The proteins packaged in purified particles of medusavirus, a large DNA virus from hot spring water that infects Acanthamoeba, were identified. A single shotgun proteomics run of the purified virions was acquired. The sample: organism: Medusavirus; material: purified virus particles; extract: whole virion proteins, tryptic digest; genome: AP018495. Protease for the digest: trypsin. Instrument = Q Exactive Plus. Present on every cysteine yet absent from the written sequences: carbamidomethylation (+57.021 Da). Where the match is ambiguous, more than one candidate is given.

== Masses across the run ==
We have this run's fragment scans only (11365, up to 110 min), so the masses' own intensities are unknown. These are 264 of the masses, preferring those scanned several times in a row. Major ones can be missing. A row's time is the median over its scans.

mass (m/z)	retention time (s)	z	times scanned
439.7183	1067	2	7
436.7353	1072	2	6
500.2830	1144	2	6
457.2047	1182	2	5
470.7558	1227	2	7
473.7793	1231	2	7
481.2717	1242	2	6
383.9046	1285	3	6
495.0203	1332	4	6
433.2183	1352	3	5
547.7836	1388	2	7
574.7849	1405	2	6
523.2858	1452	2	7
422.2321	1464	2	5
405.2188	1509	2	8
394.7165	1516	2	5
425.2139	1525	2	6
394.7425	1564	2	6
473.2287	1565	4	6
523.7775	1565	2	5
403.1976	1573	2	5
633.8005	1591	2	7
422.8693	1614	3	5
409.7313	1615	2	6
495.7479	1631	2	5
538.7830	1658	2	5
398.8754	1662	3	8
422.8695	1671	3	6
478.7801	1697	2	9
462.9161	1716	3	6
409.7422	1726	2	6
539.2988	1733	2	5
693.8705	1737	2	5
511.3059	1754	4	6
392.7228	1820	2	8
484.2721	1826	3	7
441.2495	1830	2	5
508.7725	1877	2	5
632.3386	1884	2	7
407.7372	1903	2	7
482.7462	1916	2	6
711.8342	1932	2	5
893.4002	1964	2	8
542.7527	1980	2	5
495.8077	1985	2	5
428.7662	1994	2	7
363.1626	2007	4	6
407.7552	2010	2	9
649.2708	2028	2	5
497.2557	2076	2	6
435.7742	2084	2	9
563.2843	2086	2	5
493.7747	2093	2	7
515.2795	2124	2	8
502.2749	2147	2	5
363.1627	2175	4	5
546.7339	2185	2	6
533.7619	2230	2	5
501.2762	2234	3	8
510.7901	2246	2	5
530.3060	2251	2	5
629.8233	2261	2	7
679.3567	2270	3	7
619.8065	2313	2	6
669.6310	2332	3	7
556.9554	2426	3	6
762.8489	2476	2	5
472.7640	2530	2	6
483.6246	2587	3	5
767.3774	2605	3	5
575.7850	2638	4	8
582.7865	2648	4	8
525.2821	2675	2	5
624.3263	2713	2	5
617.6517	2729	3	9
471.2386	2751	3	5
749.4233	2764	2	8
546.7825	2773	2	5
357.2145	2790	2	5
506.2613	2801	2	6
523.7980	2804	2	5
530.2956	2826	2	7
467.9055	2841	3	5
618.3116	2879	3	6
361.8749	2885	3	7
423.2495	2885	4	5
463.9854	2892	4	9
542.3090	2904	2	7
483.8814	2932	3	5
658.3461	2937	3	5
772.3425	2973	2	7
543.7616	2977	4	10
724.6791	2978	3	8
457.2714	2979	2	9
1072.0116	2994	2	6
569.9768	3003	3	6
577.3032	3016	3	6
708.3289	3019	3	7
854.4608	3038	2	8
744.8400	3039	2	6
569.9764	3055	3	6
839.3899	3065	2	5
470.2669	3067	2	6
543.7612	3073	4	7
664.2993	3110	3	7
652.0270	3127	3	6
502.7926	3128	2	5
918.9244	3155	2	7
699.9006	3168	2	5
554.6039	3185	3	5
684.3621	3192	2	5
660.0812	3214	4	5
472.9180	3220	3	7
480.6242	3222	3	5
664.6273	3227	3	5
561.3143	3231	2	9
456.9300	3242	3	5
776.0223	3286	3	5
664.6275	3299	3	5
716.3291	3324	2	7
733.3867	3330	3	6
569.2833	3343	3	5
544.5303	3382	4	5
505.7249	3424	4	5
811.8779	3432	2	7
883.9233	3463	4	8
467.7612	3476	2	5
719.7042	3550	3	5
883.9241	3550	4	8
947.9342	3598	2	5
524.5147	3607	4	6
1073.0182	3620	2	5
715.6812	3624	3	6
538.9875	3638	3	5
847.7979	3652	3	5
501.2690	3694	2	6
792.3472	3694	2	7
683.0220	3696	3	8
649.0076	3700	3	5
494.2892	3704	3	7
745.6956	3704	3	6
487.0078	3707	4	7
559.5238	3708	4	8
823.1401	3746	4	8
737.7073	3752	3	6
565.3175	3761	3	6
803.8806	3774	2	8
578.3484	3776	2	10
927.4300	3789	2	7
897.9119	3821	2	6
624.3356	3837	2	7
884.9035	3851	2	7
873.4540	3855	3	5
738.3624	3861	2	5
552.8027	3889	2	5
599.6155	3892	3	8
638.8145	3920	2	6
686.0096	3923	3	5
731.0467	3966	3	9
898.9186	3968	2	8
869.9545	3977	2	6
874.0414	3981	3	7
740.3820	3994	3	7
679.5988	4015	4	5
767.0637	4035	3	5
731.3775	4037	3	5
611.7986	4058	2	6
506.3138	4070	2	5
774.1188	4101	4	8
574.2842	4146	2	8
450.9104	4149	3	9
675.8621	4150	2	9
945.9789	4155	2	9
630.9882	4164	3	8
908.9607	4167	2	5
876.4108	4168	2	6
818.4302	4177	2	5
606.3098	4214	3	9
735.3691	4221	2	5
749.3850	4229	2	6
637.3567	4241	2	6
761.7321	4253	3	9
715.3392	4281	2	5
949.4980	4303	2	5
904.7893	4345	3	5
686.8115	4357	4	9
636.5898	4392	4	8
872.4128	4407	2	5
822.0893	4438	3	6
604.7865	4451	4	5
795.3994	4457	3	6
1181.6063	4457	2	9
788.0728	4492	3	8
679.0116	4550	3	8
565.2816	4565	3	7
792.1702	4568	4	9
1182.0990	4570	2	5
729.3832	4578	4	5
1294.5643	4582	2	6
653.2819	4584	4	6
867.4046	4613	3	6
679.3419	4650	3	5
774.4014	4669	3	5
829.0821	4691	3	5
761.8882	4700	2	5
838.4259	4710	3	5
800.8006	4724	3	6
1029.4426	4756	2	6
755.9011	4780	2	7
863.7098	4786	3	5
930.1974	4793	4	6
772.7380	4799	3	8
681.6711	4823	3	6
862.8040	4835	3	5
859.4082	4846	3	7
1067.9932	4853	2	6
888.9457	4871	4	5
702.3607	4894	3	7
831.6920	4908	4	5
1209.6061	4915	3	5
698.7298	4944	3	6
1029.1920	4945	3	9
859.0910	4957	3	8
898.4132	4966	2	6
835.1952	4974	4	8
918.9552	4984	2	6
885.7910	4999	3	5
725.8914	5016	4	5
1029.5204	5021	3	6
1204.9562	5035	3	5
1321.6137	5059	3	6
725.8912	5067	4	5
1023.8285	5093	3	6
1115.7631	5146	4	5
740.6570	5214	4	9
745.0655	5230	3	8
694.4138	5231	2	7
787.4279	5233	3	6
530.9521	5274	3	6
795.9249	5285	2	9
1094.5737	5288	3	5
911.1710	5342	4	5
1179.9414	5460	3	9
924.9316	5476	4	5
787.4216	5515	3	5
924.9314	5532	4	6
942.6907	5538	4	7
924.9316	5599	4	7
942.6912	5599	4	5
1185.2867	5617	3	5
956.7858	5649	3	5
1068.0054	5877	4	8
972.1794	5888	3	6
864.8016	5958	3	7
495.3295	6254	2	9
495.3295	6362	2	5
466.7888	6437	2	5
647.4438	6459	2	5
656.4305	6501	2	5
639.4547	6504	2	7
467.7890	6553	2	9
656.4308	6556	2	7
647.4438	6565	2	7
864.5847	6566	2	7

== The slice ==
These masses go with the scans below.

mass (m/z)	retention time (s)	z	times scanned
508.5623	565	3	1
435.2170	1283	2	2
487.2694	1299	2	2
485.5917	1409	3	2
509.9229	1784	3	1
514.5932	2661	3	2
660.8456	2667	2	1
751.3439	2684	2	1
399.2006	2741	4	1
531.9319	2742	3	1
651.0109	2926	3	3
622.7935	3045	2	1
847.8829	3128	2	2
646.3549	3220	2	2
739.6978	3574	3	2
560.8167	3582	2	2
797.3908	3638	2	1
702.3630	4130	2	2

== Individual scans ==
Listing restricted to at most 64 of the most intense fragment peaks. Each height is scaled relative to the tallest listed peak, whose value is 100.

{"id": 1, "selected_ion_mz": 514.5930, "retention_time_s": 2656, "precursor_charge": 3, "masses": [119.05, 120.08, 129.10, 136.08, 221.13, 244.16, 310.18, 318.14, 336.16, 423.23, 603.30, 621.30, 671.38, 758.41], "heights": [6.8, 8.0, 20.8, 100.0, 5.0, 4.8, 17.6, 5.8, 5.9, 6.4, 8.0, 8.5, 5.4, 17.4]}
Peptide matches:
#1 KNYQSYSTFIYK, strong, 90%
Peaks accounted for:
mz,ion
136.08,immonium Y
129.10,y1-18
310.18,y2
758.41,y6
621.30,b5
603.30,b5-18
120.08,immonium F
336.16,int. STF
318.14,int. STF-18
671.38,y5

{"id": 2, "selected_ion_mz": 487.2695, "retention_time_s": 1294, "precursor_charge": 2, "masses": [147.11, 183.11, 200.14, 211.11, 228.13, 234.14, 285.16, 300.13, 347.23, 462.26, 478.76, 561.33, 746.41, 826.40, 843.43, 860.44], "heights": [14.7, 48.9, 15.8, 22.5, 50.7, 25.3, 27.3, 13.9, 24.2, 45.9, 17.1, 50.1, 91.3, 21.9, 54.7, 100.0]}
Peptide matches:
#1 INGQVDLSK, very strong, 99%
Peaks accounted for:
mz,ion
860.44,y8
746.41,y7
843.43,y8-17
228.13,b2
561.33,y5
462.26,y4
285.16,b3
234.14,y2
347.23,y3
211.11,b2-17
478.76,prec-17^2
200.14,a2
147.11,y1
300.13,int. NGQ

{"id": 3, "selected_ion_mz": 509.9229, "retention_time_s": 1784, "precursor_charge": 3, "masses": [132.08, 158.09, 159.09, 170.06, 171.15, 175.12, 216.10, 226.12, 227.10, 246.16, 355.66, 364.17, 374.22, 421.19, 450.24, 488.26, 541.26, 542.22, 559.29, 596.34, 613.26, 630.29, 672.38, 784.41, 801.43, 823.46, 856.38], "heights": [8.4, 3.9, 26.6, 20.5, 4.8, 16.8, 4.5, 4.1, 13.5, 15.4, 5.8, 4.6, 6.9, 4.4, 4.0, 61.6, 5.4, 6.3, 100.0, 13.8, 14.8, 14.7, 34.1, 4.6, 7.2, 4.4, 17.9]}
Peptide matches:
#1 WEKDAPELANQAR, very strong, 99%
Peaks accounted for:
mz,ion
559.29,y5
488.26,y4
672.38,y6
159.09,immonium W
856.38,b7
175.12,y1
246.16,y2
613.26,b5-17
630.29,b5
227.10,int. PE
801.43,y7
374.22,y3
542.22,b4-17
355.66,b6-17^2
364.17,b6^2
784.41,y7-17
158.09,y1-17

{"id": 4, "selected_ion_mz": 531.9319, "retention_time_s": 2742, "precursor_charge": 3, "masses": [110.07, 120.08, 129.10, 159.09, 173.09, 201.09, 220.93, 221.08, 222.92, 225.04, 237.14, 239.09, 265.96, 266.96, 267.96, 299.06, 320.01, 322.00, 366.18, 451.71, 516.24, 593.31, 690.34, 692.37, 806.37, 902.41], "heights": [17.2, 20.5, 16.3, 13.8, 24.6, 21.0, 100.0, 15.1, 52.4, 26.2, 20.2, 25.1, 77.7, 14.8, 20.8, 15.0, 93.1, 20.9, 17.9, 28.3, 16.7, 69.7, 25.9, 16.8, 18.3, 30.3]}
Peptide matches:
#1 VHEINVPDWGHYK, strong, 90%
Peaks accounted for:
mz,ion
593.31,b5
902.41,y7
451.71,y7^2
690.34,y5
237.14,b2
366.18,b3
110.07,immonium H
692.37,b6
129.10,y1-18
159.09,immonium W

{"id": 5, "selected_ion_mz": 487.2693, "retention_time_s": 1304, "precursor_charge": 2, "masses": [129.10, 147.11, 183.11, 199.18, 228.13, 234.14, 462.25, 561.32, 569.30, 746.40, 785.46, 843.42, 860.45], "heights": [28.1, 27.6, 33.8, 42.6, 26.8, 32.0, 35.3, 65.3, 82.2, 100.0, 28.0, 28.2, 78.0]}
Same precursor as scan 2 and at about the same time. Shared peaks include scan 2's b2, y1, y2, y4, y5, y7 and y8.
Peptide matches:
#1 INGQVDLSK, very strong, 99%
Peaks accounted for:
mz,ion
746.40,y7
860.45,y8
561.32,y5
462.25,y4
234.14,y2
843.42,y8-17
129.10,y1-18
147.11,y1
228.13,b2

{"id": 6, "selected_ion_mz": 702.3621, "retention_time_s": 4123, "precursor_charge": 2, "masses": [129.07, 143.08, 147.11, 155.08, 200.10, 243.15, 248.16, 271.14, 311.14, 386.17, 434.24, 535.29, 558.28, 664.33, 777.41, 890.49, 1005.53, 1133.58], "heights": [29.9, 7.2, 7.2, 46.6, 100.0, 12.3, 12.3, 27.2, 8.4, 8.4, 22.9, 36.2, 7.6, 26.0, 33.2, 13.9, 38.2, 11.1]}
Peptide matches:
#1 GAAAQDLLETWTK, very strong, 99%
Peaks accounted for:
mz,ion
200.10,b3
1005.53,y8
535.29,y4
777.41,y6
129.07,b2
271.14,b4
664.33,y5
434.24,y3
890.49,y7
243.15,a4
248.16,y2
1133.58,y9
386.17,int. AAQD
558.28,y9-18^2
143.08,int. AA
147.11,y1

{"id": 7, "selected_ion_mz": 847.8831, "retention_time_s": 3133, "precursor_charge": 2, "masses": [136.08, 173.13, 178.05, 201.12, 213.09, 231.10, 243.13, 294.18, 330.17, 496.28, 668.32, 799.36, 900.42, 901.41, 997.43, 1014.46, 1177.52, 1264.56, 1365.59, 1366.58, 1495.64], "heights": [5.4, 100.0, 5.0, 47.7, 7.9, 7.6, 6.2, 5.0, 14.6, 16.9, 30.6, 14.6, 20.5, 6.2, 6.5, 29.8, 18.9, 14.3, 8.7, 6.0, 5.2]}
Peptide matches:
#1 SLETSYNTMGDTTFK, very strong, 99%
Peaks accounted for:
mz,ion
173.13,a2
201.12,b2
668.32,y6
1014.46,y9
900.42,y8
1177.52,y10
496.28,y4
330.17,b3
799.36,y7
1264.56,y11
1365.59,y12
213.09,int. ET-18
231.10,int. ET
997.43,y9-17
243.13,int. LE
136.08,immonium Y
294.18,y2

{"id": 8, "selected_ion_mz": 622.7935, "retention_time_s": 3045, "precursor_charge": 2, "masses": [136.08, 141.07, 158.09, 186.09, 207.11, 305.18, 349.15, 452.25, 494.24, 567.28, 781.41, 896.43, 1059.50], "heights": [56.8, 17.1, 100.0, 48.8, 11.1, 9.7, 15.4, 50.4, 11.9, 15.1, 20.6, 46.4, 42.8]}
Peptide matches:
#1 NAYDTLDFGTK, very strong, 99%
Peaks accounted for:
mz,ion
158.09,a2
136.08,immonium Y
452.25,y4
186.09,b2
896.43,y8
1059.50,y9
781.41,y7
349.15,b3
567.28,y5
305.18,y3

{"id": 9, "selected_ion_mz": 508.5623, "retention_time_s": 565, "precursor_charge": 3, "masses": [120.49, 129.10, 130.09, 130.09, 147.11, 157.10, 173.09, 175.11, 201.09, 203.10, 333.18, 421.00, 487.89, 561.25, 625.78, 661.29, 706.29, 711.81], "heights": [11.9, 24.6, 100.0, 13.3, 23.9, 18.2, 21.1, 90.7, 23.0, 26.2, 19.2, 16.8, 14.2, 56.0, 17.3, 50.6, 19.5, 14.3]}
Peptide matches:
#1 TTAESAEKEEDGEK, very strong, 99%
Peaks accounted for:
mz,ion
130.09,y1-17
175.11,a2
561.25,b6
661.29,y12^2
203.10,b2
129.10,y1-18
147.11,y1
201.09,int. AE
173.09,int. TA
706.29,y6
333.18,y3
625.78,y11^2
711.81,y13^2

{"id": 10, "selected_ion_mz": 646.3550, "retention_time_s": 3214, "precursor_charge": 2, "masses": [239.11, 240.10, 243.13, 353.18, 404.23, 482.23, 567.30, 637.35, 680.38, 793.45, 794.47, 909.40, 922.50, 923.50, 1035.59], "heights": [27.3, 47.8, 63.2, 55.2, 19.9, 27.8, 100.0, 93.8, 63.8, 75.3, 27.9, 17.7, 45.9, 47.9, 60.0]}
Peptide matches:
#1 QQLELIYSAAR, very strong, 99%
Peaks accounted for:
mz,ion
567.30,y5
637.35,prec-18^2
793.45,y7
680.38,y6
243.13,int. LE
1035.59,y9
353.18,b3-17
923.50,y8 M+1
240.10,b2-17
922.50,y8
482.23,b4-17
239.11,b2-18
404.23,y4

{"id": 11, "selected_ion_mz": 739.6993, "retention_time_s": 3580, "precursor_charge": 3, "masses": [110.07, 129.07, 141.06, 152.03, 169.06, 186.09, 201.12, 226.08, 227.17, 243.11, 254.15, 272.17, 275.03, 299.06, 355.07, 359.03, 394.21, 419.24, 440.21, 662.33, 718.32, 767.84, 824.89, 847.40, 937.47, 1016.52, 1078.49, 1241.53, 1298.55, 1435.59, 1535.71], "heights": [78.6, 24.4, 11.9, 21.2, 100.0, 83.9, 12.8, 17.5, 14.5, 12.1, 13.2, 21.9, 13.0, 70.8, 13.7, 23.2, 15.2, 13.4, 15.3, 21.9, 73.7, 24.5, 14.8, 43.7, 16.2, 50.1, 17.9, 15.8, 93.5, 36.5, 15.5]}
Peptide matches:
#1 GQGTLLLVHGYCAGQNEFPR, very strong, 99%
Peaks accounted for:
mz,ion
169.06,b2-17
1298.55,y11
186.09,b2
110.07,immonium H
718.32,y12^2
1016.52,y18^2
847.40,y7
1435.59,y12
767.84,y13^2
129.07,int. AG
272.17,y2
662.33,y5
1078.49,y9
226.08,b3-17
937.47,y16^2
1241.53,y10
440.21,b5-17
227.17,int. LL
419.24,y3
243.11,b3

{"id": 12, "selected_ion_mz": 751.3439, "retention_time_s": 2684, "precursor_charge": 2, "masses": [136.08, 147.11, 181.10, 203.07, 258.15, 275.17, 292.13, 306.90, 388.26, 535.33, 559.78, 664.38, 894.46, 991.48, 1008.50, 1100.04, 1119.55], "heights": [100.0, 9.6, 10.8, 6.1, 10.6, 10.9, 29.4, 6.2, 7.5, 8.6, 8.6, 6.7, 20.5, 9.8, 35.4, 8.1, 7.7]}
Peptide matches:
#1 SDYQNTEEFLQK, very strong, 99%
Peaks accounted for:
mz,ion
136.08,immonium Y
1008.50,y8
292.13,int. YQ
894.46,y7
275.17,y2
258.15,y2-17
991.48,y8-17
147.11,y1
535.33,y4
559.78,y9-18^2
1119.55,y9-17
388.26,y3
203.07,b2

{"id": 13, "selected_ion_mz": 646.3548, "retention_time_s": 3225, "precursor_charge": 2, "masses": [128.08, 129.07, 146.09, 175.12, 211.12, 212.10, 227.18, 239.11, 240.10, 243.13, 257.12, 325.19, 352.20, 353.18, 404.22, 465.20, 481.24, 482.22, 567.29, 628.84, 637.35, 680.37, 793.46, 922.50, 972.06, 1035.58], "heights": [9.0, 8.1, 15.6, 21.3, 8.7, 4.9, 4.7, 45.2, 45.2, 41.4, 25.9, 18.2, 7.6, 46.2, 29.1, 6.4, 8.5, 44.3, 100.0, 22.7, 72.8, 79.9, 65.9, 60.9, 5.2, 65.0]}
The same precursor as scan 10 and at about the same time. The peaks in common include scan 10's y4, y5, y6, y7, y8 and y9.
Peptide matches:
#1 QQLELIYSAAR, very strong, 99%
Peaks accounted for:
mz,ion
567.29,y5
680.37,y6
637.35,prec-18^2
793.46,y7
1035.58,y9
922.50,y8
353.18,b3-17
240.10,b2-17
239.11,b2-18
482.22,b4-17
243.13,int. LE
404.22,y4
257.12,b2
175.12,y1
481.24,b4-18
352.20,b3-18

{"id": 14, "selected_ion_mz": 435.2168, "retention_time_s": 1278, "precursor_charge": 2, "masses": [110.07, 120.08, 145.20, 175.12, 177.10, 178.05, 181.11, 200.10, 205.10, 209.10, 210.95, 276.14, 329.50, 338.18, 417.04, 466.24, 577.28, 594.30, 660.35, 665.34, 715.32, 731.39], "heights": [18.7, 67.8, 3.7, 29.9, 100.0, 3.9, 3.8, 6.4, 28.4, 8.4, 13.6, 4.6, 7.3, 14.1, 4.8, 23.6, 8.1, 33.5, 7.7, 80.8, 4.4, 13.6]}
Peptide matches:
#1 GFAQQYR, strong, 90%
Peaks accounted for:
mz,ion
177.10,a2
665.34,y5
120.08,immonium F
594.30,y4
175.12,y1
205.10,b2
466.24,y3
338.18,y2
577.28,y4-17
200.10,int. AQ
276.14,b3

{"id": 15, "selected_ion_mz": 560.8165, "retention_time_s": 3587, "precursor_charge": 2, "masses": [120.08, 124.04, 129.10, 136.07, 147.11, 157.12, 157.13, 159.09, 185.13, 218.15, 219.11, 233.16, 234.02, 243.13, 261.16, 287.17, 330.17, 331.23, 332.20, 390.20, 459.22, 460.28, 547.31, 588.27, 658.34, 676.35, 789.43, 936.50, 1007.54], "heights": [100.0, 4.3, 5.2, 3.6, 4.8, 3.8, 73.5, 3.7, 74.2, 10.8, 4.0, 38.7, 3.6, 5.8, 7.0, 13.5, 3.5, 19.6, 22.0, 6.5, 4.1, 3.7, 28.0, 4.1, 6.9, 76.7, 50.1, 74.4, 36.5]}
Peptide matches:
#1 IAFLESELAK, very strong, 99%
Peaks accounted for:
mz,ion
120.08,immonium F
676.35,y6
936.50,y8
185.13,b2
157.13,a2
789.43,y7
233.16,int. FL-28
1007.54,y9
547.31,y5
332.20,b3
331.23,y3
218.15,y2
261.16,int. FL
658.34,y6-18
390.20,int. FLE
243.13,int. LE
129.10,y1-18
147.11,y1
219.11,int. AF
460.28,y4
330.17,y6-17^2

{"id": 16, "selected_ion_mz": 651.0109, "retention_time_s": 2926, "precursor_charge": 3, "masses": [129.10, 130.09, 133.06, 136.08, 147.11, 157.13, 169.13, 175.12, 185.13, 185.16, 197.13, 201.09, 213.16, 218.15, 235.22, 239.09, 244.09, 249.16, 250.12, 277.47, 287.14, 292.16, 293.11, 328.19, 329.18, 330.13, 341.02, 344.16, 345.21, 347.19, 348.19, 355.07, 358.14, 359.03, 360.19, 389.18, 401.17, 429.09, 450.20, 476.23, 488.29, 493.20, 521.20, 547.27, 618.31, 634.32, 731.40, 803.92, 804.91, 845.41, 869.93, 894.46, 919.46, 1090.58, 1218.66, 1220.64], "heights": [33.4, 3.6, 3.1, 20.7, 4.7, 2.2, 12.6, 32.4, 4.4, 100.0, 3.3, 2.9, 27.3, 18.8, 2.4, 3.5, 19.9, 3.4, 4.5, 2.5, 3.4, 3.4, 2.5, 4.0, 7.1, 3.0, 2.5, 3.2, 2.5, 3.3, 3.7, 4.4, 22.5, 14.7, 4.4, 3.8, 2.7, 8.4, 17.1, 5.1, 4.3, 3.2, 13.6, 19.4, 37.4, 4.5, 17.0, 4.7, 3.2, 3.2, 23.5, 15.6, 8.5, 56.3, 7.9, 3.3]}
Peptide matches:
#1 LVDQNYKPVYIAAEEAK, very strong, 99%
Peaks accounted for:
mz,ion
185.16,a2
1090.58,y10
618.31,y6
129.10,y1-18
213.16,b2
869.93,y15^2
358.14,int. DQN
136.08,immonium Y
244.09,int. DQ
547.27,y5
218.15,y2
731.40,y7
894.46,y8
521.20,int. DQNY
169.13,int. PV-28
919.46,y16^2
1218.66,y11
329.18,y3-18
476.23,y4
803.92,y14-17^2
147.11,y1
185.13,int. IA
360.19,int. PVY
488.29,int. YKPV
328.19,b3
348.19,int. YIA
130.09,y1-17
292.16,int. YK
1220.64,b10
197.13,int. PV
347.19,y3
330.13,int. AEE
201.09,int. AE
157.13,int. IA-28

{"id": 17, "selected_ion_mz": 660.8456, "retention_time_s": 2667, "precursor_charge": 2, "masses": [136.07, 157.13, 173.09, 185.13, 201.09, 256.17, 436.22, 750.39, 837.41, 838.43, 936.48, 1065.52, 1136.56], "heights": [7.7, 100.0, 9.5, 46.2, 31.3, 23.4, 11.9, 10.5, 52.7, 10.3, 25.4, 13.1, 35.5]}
Peptide matches:
#1 AIAEVSNSITGMK, very strong, 99%
Peaks accounted for:
mz,ion
157.13,a2
837.41,y8
185.13,b2
1136.56,y11
201.09,int. AE
936.48,y9
256.17,b3
1065.52,y10
436.22,y4
750.39,y7
173.09,int. AE-28

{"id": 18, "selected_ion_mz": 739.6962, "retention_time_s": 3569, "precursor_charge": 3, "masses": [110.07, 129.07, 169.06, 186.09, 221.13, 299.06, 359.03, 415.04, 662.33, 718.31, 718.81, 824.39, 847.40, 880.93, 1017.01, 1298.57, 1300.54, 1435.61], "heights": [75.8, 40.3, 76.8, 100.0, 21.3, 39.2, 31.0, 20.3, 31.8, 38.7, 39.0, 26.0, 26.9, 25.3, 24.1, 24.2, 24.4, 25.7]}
The same precursor as scan 11 and at about the same time. Recurring here: that scan's b2, y5, y7, y11, y12 and y12^2.
Peptide matches:
#1 GQGTLLLVHGYCAGQNEFPR, strong, 90%
Peaks accounted for:
mz,ion
186.09,b2
169.06,b2-17
110.07,immonium H
129.07,int. AG
718.81,y12^2 M+1
718.31,y12^2
662.33,y5
847.40,y7
824.39,y14^2
1435.61,y12
880.93,y15^2
1298.57,y11

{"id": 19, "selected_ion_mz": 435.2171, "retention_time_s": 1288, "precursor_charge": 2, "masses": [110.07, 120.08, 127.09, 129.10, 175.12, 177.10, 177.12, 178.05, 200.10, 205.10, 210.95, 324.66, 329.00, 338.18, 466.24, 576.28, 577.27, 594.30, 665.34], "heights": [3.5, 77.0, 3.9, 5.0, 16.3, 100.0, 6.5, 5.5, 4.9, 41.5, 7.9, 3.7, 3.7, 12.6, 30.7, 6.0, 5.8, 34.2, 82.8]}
The same precursor as scan 14 and at about the same time. Shared peaks include scan 14's b2, y1, y2, y3, y4 and y5.
Peptide matches:
#1 GFAQQYR, strong, 95%
Peaks accounted for:
mz,ion
177.10,a2
665.34,y5
120.08,immonium F
205.10,b2
594.30,y4
466.24,y3
175.12,y1
338.18,y2
577.27,y4-17
200.10,int. AQ
324.66,y5-17^2

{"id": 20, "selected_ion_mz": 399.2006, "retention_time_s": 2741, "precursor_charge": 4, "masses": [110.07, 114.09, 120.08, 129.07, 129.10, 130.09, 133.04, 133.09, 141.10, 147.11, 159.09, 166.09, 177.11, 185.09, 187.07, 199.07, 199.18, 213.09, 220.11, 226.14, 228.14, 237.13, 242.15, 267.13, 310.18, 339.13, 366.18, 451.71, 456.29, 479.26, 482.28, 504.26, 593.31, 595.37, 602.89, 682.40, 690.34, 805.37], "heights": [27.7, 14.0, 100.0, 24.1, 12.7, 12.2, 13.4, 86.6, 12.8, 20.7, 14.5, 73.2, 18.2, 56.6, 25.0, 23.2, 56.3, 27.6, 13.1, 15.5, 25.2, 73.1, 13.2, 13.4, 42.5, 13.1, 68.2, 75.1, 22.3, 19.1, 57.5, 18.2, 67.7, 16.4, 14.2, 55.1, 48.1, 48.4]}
Same neutral mass as scan 4, in a different charge state and at about the same time. Shared peaks include that scan's b2, b3, b5, y5 and y7^2.
Peptide matches:
#1 VHEINVPDWGHYK, very strong, 99%
Peaks accounted for:
mz,ion
451.71,y7^2
237.13,b2
366.18,b3
593.31,b5
185.09,int. PD-28
805.37,y6
690.34,y5
310.18,y2
110.07,immonium H
213.09,int. PD
228.14,int. IN
147.11,y1
479.26,b4
504.26,y4
159.09,immonium W
129.10,y1-18
130.09,y1-17

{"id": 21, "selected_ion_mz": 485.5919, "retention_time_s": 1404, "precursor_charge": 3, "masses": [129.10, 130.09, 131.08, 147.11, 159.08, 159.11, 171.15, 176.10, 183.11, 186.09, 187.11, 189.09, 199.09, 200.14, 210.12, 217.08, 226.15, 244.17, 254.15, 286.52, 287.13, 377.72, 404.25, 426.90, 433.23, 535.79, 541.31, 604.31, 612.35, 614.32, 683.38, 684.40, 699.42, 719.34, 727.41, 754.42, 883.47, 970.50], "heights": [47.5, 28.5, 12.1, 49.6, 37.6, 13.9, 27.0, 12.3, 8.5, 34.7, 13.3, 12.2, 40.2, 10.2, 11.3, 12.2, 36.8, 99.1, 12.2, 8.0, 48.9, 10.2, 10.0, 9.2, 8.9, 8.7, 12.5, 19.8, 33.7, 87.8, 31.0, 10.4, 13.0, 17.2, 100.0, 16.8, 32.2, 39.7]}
Peptide matches:
#1 TGQVVSEAAAHTGVK, very strong, 99%
Peaks accounted for:
mz,ion
147.11,y1
287.13,b3
129.10,y1-18
970.50,y10
159.08,b2
612.35,y6
883.47,y9
683.38,y7
130.09,y1-17
754.42,y8
541.31,y5
131.08,a2
377.72,y8^2
404.25,y4
433.23,y9-18^2

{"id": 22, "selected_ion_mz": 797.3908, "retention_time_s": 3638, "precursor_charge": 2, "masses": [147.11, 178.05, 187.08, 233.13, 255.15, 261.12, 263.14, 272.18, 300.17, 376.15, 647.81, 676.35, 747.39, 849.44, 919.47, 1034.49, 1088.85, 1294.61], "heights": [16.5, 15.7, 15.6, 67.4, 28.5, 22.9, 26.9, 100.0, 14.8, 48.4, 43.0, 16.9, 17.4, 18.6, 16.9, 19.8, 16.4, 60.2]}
Peptide matches:
#1 WLPYDATASDVVEK, strong, 90%
Peaks accounted for:
mz,ion
272.18,a2
233.13,int. PY-28
1294.61,y12
376.15,int. PYD
647.81,y12^2
261.12,int. PY
1034.49,y10
747.39,y7
919.47,y9
676.35,y6
147.11,y1
300.17,b2

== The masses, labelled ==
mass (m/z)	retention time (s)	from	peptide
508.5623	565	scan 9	TTAESAEKEEDGEK
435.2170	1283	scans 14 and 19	GFAQQYR
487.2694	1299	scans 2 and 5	INGQVDLSK
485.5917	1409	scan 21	TGQVVSEAAAHTGVK
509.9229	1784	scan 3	WEKDAPELANQAR
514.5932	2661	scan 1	KNYQSYSTFIYK
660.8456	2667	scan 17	AIAEVSNSITGMK
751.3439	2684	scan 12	SDYQNTEEFLQK
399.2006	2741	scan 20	VHEINVPDWGHYK
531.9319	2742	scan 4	VHEINVPDWGHYK
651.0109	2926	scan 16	LVDQNYKPVYIAAEEAK
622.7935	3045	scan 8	NAYDTLDFGTK
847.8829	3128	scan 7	SLETSYNTMGDTTFK
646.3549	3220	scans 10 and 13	QQLELIYSAAR
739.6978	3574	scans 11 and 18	GQGTLLLVHGYCAGQNEFPR
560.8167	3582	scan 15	IAFLESELAK
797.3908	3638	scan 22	WLPYDATASDVVEK
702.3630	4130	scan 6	GAAAQDLLETWTK